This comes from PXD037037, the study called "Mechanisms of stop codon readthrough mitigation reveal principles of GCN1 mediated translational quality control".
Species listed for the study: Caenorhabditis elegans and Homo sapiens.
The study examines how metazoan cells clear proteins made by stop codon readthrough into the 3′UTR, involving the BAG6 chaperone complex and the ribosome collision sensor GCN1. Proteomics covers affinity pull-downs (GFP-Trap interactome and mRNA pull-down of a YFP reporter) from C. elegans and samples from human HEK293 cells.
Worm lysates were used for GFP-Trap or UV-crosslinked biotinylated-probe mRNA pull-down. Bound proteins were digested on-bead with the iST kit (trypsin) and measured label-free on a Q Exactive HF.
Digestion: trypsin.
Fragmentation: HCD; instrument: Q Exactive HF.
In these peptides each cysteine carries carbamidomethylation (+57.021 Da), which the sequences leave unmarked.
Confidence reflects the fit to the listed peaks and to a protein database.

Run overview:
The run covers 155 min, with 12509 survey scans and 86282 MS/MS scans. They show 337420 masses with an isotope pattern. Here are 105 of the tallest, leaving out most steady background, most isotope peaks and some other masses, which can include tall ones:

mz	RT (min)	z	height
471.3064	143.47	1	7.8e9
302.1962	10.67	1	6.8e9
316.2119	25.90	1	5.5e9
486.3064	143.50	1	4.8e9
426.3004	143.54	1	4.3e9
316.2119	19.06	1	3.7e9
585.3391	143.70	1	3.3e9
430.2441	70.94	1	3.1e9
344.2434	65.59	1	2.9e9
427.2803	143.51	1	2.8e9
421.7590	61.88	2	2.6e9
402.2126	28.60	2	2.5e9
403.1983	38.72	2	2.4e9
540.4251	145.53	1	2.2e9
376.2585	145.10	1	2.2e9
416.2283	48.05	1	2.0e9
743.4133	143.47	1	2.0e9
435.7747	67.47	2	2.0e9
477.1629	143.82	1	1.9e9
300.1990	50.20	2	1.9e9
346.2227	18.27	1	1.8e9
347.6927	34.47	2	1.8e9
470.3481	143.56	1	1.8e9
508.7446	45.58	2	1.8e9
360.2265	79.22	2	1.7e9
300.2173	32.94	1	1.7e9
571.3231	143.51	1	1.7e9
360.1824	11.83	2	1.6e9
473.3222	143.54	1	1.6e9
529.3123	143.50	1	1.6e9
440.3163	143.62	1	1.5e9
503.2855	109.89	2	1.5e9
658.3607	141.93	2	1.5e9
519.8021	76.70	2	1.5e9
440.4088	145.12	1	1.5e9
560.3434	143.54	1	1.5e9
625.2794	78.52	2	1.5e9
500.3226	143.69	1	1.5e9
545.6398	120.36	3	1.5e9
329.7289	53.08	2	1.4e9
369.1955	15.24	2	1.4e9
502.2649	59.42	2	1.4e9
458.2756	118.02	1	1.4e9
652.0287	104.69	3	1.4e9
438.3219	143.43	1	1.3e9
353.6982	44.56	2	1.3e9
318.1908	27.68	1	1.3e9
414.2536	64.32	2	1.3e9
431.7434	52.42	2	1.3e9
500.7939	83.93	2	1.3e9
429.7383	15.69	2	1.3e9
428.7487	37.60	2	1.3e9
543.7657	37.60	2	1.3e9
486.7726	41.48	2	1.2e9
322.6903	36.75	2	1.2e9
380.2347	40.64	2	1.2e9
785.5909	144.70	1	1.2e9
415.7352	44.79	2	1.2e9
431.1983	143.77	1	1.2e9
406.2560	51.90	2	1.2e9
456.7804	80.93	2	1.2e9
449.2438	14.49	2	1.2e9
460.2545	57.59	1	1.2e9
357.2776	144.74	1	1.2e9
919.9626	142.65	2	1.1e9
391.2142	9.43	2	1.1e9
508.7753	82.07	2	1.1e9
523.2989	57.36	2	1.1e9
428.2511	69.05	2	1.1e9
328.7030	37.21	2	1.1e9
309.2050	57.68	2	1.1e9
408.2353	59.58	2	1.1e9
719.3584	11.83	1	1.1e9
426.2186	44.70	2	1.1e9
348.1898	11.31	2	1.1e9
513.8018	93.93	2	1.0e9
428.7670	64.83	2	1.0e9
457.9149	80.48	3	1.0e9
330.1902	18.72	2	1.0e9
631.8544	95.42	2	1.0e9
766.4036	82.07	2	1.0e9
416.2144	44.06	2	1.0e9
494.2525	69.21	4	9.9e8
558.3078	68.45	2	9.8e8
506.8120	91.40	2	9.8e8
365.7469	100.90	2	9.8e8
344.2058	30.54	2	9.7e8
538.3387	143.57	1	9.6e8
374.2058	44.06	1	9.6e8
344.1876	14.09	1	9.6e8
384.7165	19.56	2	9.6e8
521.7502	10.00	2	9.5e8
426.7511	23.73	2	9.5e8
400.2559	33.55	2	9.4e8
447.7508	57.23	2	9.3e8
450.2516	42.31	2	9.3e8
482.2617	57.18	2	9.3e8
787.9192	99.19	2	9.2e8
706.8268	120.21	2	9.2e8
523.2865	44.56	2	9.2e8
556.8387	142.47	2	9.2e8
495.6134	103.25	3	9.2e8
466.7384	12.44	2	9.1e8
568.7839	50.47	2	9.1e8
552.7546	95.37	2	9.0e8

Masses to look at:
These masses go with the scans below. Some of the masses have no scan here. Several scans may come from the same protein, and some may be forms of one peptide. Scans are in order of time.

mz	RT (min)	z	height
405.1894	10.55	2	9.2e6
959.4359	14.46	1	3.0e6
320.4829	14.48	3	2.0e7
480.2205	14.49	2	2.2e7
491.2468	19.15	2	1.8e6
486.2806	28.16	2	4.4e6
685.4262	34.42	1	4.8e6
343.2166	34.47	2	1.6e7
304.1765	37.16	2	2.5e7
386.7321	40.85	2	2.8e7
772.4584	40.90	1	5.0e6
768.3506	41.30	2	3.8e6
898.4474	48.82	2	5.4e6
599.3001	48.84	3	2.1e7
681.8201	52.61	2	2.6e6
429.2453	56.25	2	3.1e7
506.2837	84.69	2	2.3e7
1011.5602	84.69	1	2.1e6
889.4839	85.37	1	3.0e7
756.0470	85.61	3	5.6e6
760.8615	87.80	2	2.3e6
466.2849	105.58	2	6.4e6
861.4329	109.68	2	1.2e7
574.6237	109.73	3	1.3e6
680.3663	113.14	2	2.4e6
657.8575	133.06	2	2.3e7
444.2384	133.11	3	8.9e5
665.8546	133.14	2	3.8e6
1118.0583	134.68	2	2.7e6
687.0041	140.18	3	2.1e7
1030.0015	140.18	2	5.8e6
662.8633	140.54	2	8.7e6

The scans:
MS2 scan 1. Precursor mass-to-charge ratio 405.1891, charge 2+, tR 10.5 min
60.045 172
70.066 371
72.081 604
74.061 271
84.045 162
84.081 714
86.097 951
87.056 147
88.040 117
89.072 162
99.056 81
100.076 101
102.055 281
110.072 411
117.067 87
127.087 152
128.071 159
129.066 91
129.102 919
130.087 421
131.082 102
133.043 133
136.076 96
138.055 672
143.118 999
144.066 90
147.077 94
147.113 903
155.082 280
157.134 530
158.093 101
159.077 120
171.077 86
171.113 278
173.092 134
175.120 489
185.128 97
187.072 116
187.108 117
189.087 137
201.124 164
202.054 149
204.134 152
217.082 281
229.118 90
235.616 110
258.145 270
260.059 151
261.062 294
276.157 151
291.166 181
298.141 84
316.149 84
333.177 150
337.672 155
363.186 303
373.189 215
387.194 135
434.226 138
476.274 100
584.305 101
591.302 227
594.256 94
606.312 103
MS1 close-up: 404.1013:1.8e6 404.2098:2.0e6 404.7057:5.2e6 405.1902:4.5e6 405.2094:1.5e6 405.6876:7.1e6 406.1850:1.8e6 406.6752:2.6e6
Interpretation: AM(ox)DISEK [90%]
Matched peaks:
- y1, 147.113
- y2, 276.157
- y3, 363.186
- y4, 476.274
- y5, 591.302
- y1-18, 129.102
- y1-17, 130.087
- y2-18, 258.145
- b2-64, 155.082
- prec-64^2, 373.189
- imm S, 60.045
- imm E-18, 84.045
- imm K-17, 84.081
- imm L/I, 86.097
- imm D, 88.040
- imm E, 102.055

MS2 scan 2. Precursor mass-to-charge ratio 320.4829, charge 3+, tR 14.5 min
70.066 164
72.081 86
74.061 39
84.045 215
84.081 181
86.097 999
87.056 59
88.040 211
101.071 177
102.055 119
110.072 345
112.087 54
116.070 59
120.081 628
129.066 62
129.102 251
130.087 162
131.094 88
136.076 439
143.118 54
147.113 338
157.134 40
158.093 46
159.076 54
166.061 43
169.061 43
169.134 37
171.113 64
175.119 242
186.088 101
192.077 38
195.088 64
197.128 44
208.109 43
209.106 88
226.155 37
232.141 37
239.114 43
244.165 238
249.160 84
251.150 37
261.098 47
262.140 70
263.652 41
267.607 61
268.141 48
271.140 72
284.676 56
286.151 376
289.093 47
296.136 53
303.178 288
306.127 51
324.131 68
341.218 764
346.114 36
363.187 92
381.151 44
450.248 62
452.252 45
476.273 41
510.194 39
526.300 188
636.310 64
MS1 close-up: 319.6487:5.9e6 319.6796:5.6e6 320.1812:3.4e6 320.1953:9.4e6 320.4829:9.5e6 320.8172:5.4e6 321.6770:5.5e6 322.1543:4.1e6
Interpretation: DAHGEFQR [99%]
Matched peaks:
- y1, 175.119
- y2, 303.178
- y3, 450.248
- y5, 636.310
- b3, 324.131
- b4, 381.151
- b5, 510.194
- y1-17, 158.093
- y2-17, 286.151
- b2-18, 169.061
- a1, 88.040
- a2, 159.076
- a3, 296.136
- imm E-18, 84.045
- imm Q, 101.071
- imm E, 102.055
- imm H, 110.072
- imm R-17, 112.087
- imm F, 120.081

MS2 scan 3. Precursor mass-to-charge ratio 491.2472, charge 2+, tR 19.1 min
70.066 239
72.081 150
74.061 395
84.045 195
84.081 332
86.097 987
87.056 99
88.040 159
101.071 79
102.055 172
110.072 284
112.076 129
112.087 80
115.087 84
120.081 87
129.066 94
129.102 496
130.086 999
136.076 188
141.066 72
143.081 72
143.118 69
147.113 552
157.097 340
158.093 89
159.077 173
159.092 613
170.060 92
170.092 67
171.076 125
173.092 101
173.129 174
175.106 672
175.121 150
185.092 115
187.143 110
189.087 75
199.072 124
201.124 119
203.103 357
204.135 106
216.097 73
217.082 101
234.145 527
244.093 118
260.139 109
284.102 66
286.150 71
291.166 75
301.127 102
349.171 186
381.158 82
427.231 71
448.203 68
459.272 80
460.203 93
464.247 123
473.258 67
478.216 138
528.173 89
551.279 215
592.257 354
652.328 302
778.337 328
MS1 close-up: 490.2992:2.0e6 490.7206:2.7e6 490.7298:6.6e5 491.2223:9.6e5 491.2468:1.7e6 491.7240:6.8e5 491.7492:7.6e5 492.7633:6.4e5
Interpretation: ESITSTTSR [99%]
Matched peaks:
- y1, 175.121
- y4, 464.247
- y5, 551.279
- y6, 652.328
- b2, 217.082
- y1-17, 158.093
- b2-18, 199.072
- a1, 102.055
- a2, 189.087
- imm T, 74.061
- imm E-18, 84.045
- imm L/I, 86.097
- imm R-17, 112.087

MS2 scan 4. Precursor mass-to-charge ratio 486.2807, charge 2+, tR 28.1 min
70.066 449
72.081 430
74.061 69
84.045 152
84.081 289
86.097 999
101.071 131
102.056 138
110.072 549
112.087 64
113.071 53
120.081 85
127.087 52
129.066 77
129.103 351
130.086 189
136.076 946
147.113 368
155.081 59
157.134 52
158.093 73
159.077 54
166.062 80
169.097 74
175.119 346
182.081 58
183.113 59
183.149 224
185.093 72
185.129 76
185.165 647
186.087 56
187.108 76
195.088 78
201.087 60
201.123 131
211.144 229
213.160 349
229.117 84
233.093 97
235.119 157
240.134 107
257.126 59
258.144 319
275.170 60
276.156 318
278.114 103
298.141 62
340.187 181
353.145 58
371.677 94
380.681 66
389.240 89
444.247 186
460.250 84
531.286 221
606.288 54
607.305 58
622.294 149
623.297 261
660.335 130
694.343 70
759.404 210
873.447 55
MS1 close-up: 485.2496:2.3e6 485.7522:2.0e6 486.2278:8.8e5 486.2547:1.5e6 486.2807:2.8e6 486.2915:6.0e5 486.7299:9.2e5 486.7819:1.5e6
Interpretation: IVVEAGQQK [99%]
Matched peaks:
- y1, 147.113
- y2, 275.170
- y4, 460.250
- y5, 531.286
- y6, 660.335
- y7, 759.404
- b2, 213.160
- y1-18, 129.103
- y1-17, 130.086
- y2-17, 258.144
- a2, 185.165
- int AGQ, 257.126
- imm V, 72.081
- imm E-18, 84.045
- imm K-17, 84.081
- imm L/I, 86.097
- imm Q, 101.071
- imm E, 102.056

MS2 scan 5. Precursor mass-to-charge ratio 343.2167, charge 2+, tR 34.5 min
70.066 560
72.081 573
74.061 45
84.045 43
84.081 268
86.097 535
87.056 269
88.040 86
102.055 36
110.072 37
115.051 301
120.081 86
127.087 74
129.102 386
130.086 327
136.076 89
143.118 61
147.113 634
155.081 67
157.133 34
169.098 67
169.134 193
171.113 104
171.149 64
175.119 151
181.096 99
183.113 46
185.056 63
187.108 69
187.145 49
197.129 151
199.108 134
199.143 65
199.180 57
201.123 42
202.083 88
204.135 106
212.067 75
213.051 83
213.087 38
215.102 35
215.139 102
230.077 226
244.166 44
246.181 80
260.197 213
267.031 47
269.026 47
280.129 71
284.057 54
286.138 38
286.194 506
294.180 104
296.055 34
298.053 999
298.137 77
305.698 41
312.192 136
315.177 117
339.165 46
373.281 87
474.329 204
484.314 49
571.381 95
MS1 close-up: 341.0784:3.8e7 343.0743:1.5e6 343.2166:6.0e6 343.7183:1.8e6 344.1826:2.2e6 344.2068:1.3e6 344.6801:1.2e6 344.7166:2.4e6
Interpretation: GGPTIIK [98%]
Matched peaks:
- y1, 147.113
- y2, 260.197
- y3, 373.281
- y4, 474.329
- y5, 571.381
- y5^2, 286.194
- b2, 115.051
- y1-18, 129.102
- y1-17, 130.086
- y6-18^2, 305.698
- a2, 87.056
- int PTI-18, 294.180
- int PTI, 312.192
- imm P, 70.066
- imm T, 74.061
- imm K-17, 84.081
- imm L/I, 86.097

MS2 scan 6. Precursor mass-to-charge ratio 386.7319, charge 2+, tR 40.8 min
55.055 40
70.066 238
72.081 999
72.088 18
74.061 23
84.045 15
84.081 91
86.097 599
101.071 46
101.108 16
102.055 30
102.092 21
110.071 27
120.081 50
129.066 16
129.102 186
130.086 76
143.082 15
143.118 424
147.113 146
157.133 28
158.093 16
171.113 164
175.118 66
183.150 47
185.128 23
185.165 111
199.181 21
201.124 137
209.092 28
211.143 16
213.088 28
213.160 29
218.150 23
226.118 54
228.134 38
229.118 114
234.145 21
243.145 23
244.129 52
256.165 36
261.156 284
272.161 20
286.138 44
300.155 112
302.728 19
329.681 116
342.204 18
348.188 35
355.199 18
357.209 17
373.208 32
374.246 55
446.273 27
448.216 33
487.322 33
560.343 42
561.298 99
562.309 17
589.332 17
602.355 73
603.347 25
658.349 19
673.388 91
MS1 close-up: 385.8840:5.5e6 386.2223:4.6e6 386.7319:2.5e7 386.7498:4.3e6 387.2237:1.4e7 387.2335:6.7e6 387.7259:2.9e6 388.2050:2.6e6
Interpretation: VADLINK [99%]
Matched peaks:
- y1, 147.113
- y2, 261.156
- y3, 374.246
- y4, 487.322
- y5, 602.355
- y6, 673.388
- b2, 171.113
- b3, 286.138
- y1-18, 129.102
- y1-17, 130.086
- y2-18, 243.145
- y2-17, 244.129
- y3-17, 357.209
- a2, 143.118
- int DL-28, 201.124
- int IN, 228.134
- int DL, 229.118
- int ADL, 300.155
- int DLI, 342.204
- imm V, 72.081
- imm K-17, 84.081
- imm L/I, 86.097
- imm K, 101.108

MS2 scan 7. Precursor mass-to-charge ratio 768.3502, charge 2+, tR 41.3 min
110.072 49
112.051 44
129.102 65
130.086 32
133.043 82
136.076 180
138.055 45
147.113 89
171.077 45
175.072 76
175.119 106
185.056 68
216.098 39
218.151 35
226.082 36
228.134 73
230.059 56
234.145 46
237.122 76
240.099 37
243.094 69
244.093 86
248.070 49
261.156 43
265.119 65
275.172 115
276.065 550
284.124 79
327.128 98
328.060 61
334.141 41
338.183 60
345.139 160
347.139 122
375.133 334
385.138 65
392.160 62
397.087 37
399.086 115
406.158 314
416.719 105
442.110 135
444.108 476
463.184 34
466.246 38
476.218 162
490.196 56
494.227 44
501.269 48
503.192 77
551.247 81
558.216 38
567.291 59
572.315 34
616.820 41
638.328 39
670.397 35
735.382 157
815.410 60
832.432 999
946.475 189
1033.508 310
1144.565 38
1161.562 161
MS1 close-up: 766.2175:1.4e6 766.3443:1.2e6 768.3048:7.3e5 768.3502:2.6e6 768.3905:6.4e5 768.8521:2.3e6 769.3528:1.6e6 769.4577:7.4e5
Interpretation: CDVQSNPPATQYR [99%]
Matched peaks:
- y1, 175.119
- y2, 338.183
- y3, 466.246
- y4, 567.291
- y5, 638.328
- y6, 735.382
- y7, 832.432
- y7^2, 416.719
- y8, 946.475
- y9, 1033.508
- y10, 1161.562
- b2, 276.065
- b3, 375.133
- b4, 503.192
- y7-17, 815.410
- a1, 133.043
- a2, 248.070
- a3, 347.139
- int QS, 216.098
- int VQ, 228.134
- imm Y, 136.076

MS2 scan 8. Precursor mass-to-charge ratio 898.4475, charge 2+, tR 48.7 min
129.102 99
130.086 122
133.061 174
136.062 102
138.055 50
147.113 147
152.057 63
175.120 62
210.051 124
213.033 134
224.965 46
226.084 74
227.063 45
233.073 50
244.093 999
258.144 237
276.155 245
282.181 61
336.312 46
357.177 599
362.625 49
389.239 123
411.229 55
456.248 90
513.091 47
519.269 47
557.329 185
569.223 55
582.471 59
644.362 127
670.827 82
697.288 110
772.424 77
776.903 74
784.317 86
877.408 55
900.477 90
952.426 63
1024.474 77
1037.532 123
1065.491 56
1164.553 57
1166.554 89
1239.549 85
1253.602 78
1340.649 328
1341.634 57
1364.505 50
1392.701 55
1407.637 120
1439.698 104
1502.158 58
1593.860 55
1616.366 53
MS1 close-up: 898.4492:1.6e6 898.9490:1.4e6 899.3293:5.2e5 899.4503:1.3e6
Interpretation: DQLVSSEHQQSPAIEK [99%]
Matched peaks:
- y1, 147.113
- y2, 276.155
- y3, 389.239
- y5, 557.329
- y6, 644.362
- y7, 772.424
- y8, 900.477
- y9, 1037.532
- y9^2, 519.269
- y11, 1253.602
- y12, 1340.649
- y12^2, 670.827
- y13, 1439.698
- y14^2, 776.903
- b2, 244.093
- b3, 357.177
- b4, 456.248
- b9, 1024.474
- b11, 1239.549
- b13, 1407.637
- y1-18, 129.102
- y1-17, 130.086
- y2-18, 258.144
- b2-18, 226.084
- b2-17, 227.063
- int PAI, 282.181

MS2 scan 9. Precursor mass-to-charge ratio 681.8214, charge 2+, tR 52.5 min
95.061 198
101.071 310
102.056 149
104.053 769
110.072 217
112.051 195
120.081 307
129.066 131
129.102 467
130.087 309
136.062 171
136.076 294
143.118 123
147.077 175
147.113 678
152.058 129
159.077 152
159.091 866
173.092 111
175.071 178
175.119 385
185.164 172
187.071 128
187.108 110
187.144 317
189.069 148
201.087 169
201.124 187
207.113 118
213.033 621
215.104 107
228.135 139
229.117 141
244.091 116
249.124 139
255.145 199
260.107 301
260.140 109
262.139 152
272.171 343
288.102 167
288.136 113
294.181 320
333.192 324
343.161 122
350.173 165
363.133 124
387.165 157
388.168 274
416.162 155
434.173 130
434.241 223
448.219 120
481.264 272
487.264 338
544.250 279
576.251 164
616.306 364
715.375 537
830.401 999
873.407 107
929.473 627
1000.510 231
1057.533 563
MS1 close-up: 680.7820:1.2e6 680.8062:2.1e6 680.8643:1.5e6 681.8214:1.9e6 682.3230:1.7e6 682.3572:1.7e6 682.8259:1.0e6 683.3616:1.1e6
Interpretation: SSMGAVDVESQPR [99%]
Matched peaks:
- y1, 175.119
- y2, 272.171
- y4, 487.264
- y5, 616.306
- y6, 715.375
- y7, 830.401
- y8, 929.473
- y9, 1000.510
- y10, 1057.533
- b2, 175.071
- b4, 363.133
- b5, 434.173
- y2-17, 255.145
- b3-18, 288.102
- b5-18, 416.162
- a2, 147.077
- int GAV, 228.135
- int MGA, 260.107
- int GAVD, 343.161
- imm Q, 101.071
- imm E, 102.056
- imm M, 104.053

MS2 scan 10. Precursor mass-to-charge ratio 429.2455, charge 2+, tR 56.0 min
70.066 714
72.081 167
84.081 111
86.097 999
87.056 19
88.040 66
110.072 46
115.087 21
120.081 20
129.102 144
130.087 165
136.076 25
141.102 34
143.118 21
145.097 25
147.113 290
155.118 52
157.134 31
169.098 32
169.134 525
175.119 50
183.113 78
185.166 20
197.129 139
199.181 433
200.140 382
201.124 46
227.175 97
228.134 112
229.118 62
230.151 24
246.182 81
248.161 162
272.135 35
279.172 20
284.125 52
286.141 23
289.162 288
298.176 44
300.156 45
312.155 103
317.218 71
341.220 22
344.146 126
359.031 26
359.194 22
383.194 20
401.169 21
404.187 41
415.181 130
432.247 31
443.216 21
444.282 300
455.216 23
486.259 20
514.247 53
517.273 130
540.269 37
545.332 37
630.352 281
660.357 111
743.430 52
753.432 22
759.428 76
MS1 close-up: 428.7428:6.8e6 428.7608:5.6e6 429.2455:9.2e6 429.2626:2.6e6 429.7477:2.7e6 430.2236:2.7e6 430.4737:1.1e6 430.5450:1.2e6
Interpretation: NLILDNR [95%]
Matched peaks:
- y1, 175.119
- y2, 289.162
- y3, 404.187
- y4, 517.273
- y5, 630.352
- y6, 743.430
- b2, 228.134
- b3, 341.220
- y2-17, 272.135
- a1, 87.056
- a2, 200.140
- imm L/I, 86.097
- imm D, 88.040
Looks chimeric with: PVDLDAVK, charge 2, m/z 428.74; its peaks: y1 147.113, b2 197.129, y2 246.182, b3 312.155, y3 317.218, y4 432.247, b5 540.269, y5 545.332, y6 660.357, y7 759.428

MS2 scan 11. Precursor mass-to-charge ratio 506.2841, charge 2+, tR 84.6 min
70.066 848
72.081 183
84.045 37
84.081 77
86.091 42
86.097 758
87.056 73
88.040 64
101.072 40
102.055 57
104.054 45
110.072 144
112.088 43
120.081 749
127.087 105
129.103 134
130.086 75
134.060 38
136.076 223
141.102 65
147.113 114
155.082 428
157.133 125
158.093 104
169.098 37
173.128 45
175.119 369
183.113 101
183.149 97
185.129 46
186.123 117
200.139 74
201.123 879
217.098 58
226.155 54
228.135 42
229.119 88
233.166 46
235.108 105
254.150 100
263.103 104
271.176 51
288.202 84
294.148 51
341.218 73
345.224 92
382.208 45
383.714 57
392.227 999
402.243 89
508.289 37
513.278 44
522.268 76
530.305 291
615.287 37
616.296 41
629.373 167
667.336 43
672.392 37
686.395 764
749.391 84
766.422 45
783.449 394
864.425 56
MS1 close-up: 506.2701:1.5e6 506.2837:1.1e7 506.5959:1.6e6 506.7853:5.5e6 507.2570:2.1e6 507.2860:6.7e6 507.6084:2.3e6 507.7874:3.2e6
Interpretation: DLPGVQNLR [99%]
Matched peaks:
- y1, 175.119
- y2, 288.202
- y3, 402.243
- y4, 530.305
- y5, 629.373
- y6, 686.395
- y7, 783.449
- y7^2, 392.227
- b2, 229.119
- y1-17, 158.093
- y2-17, 271.176
- y4-17, 513.278
- y7-17, 766.422
- y7-17^2, 383.714
- a1, 88.040
- a2, 201.123
- int PG-28, 127.087
- int PG, 155.082
- int VQ-28, 200.139
- int VQ, 228.135
- int PGV, 254.150
- int PGVQ, 382.208
- imm P, 70.066
- imm V, 72.081
- imm Q-17, 84.045
- imm L/I, 86.097
- imm N, 87.056
- imm Q, 101.072
- imm R-17, 112.088

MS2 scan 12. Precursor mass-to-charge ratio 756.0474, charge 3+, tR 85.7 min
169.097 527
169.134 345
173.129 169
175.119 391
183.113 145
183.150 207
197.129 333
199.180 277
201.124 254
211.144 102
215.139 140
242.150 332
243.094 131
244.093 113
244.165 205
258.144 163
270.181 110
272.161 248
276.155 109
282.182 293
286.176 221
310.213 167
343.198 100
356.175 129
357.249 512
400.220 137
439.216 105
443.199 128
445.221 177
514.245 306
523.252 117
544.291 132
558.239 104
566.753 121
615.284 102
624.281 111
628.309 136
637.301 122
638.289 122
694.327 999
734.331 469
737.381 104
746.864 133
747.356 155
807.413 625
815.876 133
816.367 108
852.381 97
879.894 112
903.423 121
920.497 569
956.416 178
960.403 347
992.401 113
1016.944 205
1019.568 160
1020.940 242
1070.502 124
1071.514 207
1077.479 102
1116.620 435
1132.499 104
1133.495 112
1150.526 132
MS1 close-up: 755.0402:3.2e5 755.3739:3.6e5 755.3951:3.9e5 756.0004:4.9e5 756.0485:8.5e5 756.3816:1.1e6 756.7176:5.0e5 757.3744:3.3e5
Interpretation: QPHVVDSN(deam)GQSPVLIGNQGYR [80%]; alternatively QPHVVDSNGQ(deam)SPVLIGNQGYR [5%]
Localization is not certain.
Matched peaks (best match):
- y1, 175.119
- y5, 637.301
- y6, 694.327
- y7, 807.413
- y8, 920.497
- y9, 1019.568
- y10, 1116.620
- b11, 1150.526
- b12^2, 624.281
- b4-17, 445.221
- b5-17, 544.291
- b5-18^2, 272.161
- b11-18, 1132.499
- b11-17, 1133.495
- b11-18^2, 566.753
- b12-18^2, 615.284
- int PVL, 310.213

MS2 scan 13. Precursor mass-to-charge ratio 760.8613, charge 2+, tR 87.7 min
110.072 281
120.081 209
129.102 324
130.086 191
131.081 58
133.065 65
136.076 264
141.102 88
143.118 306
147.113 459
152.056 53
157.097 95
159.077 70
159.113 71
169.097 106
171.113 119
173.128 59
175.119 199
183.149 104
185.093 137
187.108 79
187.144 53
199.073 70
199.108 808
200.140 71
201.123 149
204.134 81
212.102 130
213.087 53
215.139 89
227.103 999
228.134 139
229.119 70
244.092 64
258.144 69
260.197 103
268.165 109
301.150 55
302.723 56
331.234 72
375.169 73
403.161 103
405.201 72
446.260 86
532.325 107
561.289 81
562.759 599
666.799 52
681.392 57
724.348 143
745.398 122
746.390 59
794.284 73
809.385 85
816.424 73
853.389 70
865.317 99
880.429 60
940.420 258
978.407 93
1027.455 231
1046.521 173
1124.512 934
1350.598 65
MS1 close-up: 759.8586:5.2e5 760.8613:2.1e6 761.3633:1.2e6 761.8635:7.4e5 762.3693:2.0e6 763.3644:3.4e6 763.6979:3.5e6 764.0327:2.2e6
Interpretation: GLPEPSSEYDDAIK [99%]
Matched peaks:
- y1, 147.113
- y2, 260.197
- y3, 331.234
- y4, 446.260
- y5, 561.289
- y6, 724.348
- y7, 853.389
- y8, 940.420
- y9, 1027.455
- y10, 1124.512
- y10^2, 562.759
- y12, 1350.598
- b2, 171.113
- b3, 268.165
- y1-18, 129.102
- y1-17, 130.086
- y12-18^2, 666.799
- a2, 143.118
- int PS-28, 157.097
- int PS, 185.093
- int PE-28, 199.108
- int PE, 227.103
- imm Y, 136.076

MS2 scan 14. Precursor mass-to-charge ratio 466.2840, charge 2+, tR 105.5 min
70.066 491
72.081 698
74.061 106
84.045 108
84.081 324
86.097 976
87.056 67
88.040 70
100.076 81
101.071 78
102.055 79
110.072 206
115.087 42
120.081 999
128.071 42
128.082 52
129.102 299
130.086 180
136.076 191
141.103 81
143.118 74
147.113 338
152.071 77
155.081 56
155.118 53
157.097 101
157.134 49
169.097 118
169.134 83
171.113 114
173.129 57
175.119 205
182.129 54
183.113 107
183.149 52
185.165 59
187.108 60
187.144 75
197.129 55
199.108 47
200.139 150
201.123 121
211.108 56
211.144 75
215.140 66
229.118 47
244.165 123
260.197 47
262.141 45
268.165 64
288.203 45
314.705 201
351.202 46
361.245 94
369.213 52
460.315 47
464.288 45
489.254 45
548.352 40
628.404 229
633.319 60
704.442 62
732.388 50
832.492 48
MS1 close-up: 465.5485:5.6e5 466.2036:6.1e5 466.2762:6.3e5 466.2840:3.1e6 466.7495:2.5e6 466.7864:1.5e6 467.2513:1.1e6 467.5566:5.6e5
Interpretation: VGFPAVTLK [99%]
Matched peaks:
- y1, 147.113
- y2, 260.197
- y3, 361.245
- y4, 460.315
- y6, 628.404
- y6^2, 314.705
- y8, 832.492
- b2, 157.097
- y1-17, 130.086
- a2, 129.102
- int PA-28, 141.103
- int AV-28, 143.118
- int PA, 169.097
- int AV, 171.113
- int VT-28, 173.129
- int VT-18, 183.113
- int TL-28, 187.144
- int TL-18, 197.129
- int VT, 201.123
- int TL, 215.140
- int PAV, 268.165
- int PAVT, 369.213
- imm P, 70.066
- imm V, 72.081
- imm T, 74.061
- imm K-17, 84.081
- imm L/I, 86.097
- imm F, 120.081

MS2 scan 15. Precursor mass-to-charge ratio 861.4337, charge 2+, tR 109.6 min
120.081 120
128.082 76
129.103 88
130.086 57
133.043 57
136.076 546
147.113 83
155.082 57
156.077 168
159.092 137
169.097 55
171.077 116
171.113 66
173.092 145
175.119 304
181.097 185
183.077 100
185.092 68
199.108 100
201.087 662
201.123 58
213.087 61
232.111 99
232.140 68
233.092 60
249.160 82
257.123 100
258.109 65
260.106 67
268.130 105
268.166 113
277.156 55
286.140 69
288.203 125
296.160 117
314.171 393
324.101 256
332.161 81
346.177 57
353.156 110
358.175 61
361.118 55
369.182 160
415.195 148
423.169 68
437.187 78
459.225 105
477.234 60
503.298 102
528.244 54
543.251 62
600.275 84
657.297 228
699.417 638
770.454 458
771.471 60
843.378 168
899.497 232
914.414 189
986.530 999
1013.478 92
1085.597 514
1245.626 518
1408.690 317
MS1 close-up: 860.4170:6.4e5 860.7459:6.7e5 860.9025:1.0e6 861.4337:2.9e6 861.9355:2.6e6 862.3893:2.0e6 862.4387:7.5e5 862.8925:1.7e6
Interpretation: EAIYCVSEAPVSQLR [99%]
Matched peaks:
- y1, 175.119
- y2, 288.203
- y4, 503.298
- y6, 699.417
- y7, 770.454
- y8, 899.497
- y9, 986.530
- y10, 1085.597
- y11, 1245.626
- y12, 1408.690
- b2, 201.087
- b3, 314.171
- b4, 477.234
- b2-18, 183.077
- b3-18, 296.160
- b4-18, 459.225
- a2, 173.092
- int AP, 169.097
- int CV-28, 232.111
- int IY-28, 249.160
- int CV, 260.106
- int APV, 268.166
- int IY, 277.156
- int YC, 324.101
- int YCV, 423.169
- int IYC, 437.187
- imm C(cam), 133.043
- imm Y, 136.076

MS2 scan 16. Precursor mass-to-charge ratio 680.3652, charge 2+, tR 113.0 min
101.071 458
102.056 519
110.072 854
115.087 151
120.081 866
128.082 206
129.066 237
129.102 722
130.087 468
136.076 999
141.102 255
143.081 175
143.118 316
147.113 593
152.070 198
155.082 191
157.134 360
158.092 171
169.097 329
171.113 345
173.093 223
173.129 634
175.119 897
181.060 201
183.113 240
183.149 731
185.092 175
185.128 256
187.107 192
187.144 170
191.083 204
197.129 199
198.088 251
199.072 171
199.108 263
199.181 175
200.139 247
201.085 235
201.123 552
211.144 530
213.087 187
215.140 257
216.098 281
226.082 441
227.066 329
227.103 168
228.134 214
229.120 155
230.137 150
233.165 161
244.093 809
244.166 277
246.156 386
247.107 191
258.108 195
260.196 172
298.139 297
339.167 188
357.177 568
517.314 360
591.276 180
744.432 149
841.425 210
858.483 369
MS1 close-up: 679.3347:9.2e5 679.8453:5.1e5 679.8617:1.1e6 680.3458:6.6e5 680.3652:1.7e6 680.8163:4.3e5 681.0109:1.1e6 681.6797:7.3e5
Interpretation: no reliable match

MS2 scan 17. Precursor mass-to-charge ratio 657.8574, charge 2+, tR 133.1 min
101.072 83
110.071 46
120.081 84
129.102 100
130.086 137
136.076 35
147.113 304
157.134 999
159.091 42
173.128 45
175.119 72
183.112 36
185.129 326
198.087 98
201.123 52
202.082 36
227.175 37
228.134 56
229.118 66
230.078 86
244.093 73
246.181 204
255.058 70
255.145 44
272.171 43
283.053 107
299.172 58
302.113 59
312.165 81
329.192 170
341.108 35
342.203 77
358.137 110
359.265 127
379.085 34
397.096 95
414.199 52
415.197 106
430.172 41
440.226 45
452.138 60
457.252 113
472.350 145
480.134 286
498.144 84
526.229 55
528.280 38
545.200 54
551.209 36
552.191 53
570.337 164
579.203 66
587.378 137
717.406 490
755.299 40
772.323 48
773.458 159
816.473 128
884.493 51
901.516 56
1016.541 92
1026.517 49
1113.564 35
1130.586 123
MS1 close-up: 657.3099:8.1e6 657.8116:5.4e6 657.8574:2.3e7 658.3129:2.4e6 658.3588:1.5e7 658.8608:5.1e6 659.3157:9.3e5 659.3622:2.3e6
Interpretation: ALNDQWDLLVK [99%]
Matched peaks:
- y1, 147.113
- y2, 246.181
- y3, 359.265
- y4, 472.350
- y5, 587.378
- y6, 773.458
- y7, 901.516
- y8, 1016.541
- y9, 1130.586
- b2, 185.129
- b3, 299.172
- b4, 414.199
- y1-18, 129.102
- y1-17, 130.086
- y7-17, 884.493
- y9-17, 1113.564
- a2, 157.134
- int DL-28, 201.123
- int ND-28, 202.082
- int LL, 227.175
- int LN, 228.134
- int DL, 229.118
- int ND, 230.078
- int DQ, 244.093
- int WD, 302.113
- int DLL, 342.203
- int NDQ, 358.137
- int WDL, 415.197
- int DQW, 430.172
- int WDLL, 528.280
- int DQWD, 545.200
- imm Q, 101.072
- imm W, 159.091

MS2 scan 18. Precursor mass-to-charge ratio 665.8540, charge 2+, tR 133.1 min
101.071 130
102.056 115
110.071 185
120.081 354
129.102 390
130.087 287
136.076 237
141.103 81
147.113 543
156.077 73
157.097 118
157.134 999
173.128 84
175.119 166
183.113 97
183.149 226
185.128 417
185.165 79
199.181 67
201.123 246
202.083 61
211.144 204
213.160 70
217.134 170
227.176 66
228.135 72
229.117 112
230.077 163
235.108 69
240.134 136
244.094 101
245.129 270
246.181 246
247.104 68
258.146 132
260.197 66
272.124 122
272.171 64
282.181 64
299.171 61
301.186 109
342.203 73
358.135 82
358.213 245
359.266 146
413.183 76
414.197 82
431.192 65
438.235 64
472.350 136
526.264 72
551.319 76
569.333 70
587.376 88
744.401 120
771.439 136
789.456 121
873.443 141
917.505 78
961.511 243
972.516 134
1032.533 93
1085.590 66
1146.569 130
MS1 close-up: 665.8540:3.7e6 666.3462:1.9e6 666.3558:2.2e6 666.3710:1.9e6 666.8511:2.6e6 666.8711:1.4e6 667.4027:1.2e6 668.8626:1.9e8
Relative to scan 17, the neutral mass is about 15.99 Da heavier. The peaks in common include that scan's b2, b3, b4, y1, y2, y3, y4 and y5. Moved by the same mass: that scan's y6 to 789.456, y7 to 917.505, y8 to 1032.533, y9 to 1146.569.
Interpretation: ALNDQW(ox)DLLVK [90%]
Matched peaks:
- y1, 147.113
- y2, 246.181
- y3, 359.266
- y4, 472.350
- y5, 587.376
- y6, 789.456
- y7, 917.505
- y8, 1032.533
- y9, 1146.569
- b2, 185.128
- b3, 299.171
- b4, 414.197
- y1-18, 129.102
- y1-17, 130.087
- y6-18, 771.439
- a2, 157.134
- int DLL, 342.203
- int NDQ, 358.135
- int W(ox)DL, 431.192
- imm Q, 101.071

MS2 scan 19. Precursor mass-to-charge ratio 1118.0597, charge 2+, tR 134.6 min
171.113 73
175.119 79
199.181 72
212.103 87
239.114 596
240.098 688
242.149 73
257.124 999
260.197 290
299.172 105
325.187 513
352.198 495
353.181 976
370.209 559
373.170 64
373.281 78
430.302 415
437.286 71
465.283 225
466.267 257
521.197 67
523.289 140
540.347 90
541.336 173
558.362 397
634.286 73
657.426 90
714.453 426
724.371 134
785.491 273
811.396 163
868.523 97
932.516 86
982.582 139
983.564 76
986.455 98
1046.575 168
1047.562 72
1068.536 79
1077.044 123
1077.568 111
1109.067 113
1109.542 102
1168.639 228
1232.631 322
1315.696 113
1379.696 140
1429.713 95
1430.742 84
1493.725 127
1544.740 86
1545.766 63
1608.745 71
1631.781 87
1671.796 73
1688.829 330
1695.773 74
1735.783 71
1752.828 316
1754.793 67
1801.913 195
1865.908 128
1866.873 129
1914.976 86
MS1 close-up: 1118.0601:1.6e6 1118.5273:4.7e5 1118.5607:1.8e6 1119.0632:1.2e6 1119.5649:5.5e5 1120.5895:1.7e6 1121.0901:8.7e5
Interpretation: QQILGSDNFGENM(ox)AGVQGLLK [99%]
Matched peaks:
- y2, 260.197
- y3, 373.281
- y4, 430.302
- y5, 558.362
- y6, 657.426
- y7, 714.453
- y8, 785.491
- y9, 932.516
- y10, 1046.575
- y12, 1232.631
- y13, 1379.696
- y14, 1493.725
- y15, 1608.745
- y17, 1752.828
- y18, 1865.908
- b2, 257.124
- b3, 370.209
- y5-17, 541.336
- y9-64, 868.523
- y12-64, 1168.639
- y13-64, 1315.696
- y17-64, 1688.829
- y17-17, 1735.783
- y18-64, 1801.913
- b2-18, 239.114
- b2-17, 240.098
- b3-18, 352.198
- b3-17, 353.181
- b4-18, 465.283
- b4-17, 466.267
- b5-17, 523.289
- b7-18, 724.371
- b9-17, 986.455
- prec-18^2, 1109.067
- prec-17^2, 1109.542
- int LG, 171.113
- int QI, 242.149
- int QGL, 299.172
- int LGSD, 373.170

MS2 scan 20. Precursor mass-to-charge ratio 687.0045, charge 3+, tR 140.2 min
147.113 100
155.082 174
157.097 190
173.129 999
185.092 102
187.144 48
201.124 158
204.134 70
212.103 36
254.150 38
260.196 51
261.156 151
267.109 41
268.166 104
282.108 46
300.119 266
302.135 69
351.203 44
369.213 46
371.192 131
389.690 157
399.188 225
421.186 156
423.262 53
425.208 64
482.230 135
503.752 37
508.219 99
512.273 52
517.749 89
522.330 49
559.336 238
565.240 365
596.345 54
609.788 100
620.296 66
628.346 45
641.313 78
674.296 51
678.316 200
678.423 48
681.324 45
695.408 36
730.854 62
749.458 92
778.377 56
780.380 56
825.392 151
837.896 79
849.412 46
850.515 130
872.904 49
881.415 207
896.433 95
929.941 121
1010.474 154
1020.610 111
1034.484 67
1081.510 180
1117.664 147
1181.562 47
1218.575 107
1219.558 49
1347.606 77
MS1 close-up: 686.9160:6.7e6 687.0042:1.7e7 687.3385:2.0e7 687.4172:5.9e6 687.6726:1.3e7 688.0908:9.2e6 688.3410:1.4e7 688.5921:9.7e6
Interpretation: SIPSDVIEHANAFLGSCGGK [99%]
Matched peaks:
- y1, 147.113
- y2, 204.134
- y3, 261.156
- y4, 421.186
- y5, 508.219
- y6, 565.240
- y8, 825.392
- y9, 896.433
- y10, 1010.474
- y11, 1081.510
- y12, 1218.575
- y12^2, 609.788
- y13, 1347.606
- y14^2, 730.854
- y15^2, 780.380
- y16^2, 837.896
- y17^2, 881.415
- y18^2, 929.941
- y18^3, 620.296
- b2, 201.124
- y17-17^2, 872.904
- b5-18, 482.230
- a2, 173.129
- prec-17^3, 681.324
- int PS-28, 157.097
- int PS, 185.092
- int EH, 267.109
- int PSD-18, 282.108
- int PSD, 300.119
- int SDV, 302.135
- int PSDV, 399.188
- int PSDVI, 512.273
- int PSDVIE, 641.313

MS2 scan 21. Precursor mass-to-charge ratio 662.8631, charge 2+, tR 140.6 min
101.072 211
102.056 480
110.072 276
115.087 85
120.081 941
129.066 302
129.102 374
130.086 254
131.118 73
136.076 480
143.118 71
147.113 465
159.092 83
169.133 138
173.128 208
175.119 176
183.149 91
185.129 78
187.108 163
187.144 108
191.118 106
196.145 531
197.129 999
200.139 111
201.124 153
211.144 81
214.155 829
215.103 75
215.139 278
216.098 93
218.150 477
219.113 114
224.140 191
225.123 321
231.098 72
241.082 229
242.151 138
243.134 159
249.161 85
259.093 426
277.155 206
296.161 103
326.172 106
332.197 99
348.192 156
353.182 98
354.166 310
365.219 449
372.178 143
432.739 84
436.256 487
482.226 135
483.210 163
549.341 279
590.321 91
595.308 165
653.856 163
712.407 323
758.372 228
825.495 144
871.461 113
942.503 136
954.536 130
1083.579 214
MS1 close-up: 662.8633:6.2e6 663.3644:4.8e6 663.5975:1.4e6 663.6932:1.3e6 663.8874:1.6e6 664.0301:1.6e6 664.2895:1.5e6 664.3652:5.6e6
Interpretation: QIEELYLAFAK [99%]
Matched peaks:
- y1, 147.113
- y2, 218.150
- y3, 365.219
- y4, 436.256
- y5, 549.341
- y6, 712.407
- y7, 825.495
- y8, 954.536
- y9, 1083.579
- b2, 242.151
- y1-18, 129.102
- y1-17, 130.086
- y2-18, 200.139
- y2-17, 201.124
- y3-17, 348.192
- y10-17^2, 590.321
- b2-18, 224.140
- b2-17, 225.123
- b3-18, 353.182
- b3-17, 354.166
- b4-18, 482.226
- b4-17, 483.210
- b5-18, 595.308
- b6-18, 758.372
- b7-18, 871.461
- b8-18, 942.503
- a1, 101.072
- a2, 214.155
- prec-18^2, 653.856
- int LA, 185.129
- int AF-28, 191.118
- int IE-28, 215.139
- int AF, 219.113
- int EE-28, 231.098
- int EE-18, 241.082
- int IE, 243.134
- int LY-28, 249.161
- int EE, 259.093
- int LY, 277.155
- int LAF, 332.197
- int IEE, 372.178
- imm E, 102.056
- imm F, 120.081
- imm Y, 136.076

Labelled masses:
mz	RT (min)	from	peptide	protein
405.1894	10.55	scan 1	AM(ox)DISEK	mct-6
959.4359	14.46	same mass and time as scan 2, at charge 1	DAHGEFQR	spc-1
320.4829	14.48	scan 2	DAHGEFQR	spc-1
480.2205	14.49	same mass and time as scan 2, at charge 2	DAHGEFQR	spc-1
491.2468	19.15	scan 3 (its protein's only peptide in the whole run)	ESITSTTSR	ntl-3 (rests on one peptide)
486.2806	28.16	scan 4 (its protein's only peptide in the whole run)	IVVEAGQQK	ifas-1 (rests on one peptide)
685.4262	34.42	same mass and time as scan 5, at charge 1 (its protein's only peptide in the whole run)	GGPTIIK	fipr-21 (rests on one peptide)
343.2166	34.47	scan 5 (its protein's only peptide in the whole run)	GGPTIIK	fipr-21 (rests on one peptide)
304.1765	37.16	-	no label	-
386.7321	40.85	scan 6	VADLINK	spc-1
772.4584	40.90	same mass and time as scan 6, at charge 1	VADLINK	spc-1
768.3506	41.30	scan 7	CDVQSNPPATQYR	igcm-3
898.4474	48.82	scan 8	DQLVSSEHQQSPAIEK	spc-1
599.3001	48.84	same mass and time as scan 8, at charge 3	DQLVSSEHQQSPAIEK	spc-1
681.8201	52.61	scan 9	SSMGAVDVESQPR	mct-6
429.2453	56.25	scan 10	NLILDNR	spc-1
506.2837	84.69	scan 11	DLPGVQNLR	spc-1
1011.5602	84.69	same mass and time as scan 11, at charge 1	DLPGVQNLR	spc-1
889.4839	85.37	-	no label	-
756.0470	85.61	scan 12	QPHVVDSN(deam)GQSPVLIGNQGYR (site uncertain)	igcm-3
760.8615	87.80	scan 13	GLPEPSSEYDDAIK	ABC1 atypical kinase-like domain-containing protein (O17735)
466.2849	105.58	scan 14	VGFPAVTLK	igcm-3
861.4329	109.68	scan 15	EAIYCVSEAPVSQLR	igcm-3
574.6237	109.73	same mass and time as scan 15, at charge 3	EAIYCVSEAPVSQLR	igcm-3
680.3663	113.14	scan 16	no label	-
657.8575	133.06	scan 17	ALNDQWDLLVK	spc-1
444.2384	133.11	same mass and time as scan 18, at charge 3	ALNDQW(ox)DLLVK	spc-1
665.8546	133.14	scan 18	ALNDQW(ox)DLLVK	spc-1
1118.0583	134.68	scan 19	QQILGSDNFGENM(ox)AGVQGLLK	spc-1
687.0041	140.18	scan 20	SIPSDVIEHANAFLGSCGGK	C32F10.8
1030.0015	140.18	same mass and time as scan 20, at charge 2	SIPSDVIEHANAFLGSCGGK	C32F10.8
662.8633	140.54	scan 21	QIEELYLAFAK	spc-1

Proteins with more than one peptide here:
- Scans 1 and 9: 2 peptides of Major facilitator superfamily (MFS) profile domain-containing protein (mct-6, O17328). These scans cover residues 266-278 and 353-359 of its 594 residues.
- Scans 2, 6, 8, 10, 11, 17, 18, 19 and 21: 8 peptides of Spectrin alpha chain (spc-1, G4S034). These scans cover residues 1592-1602, 1752-1760, 1850-1870, 1886-1892, 2001-2016, 2048-2058, 2091-2098 and 2229-2235 of its 2427 residues.
- Scans 7, 12, 14 and 15: 4 peptides of Ig-like domain-containing protein (igcm-3, A7LPD6). These scans cover residues 57-71, 99-107, 145-165 and 189-201 of its 591 residues.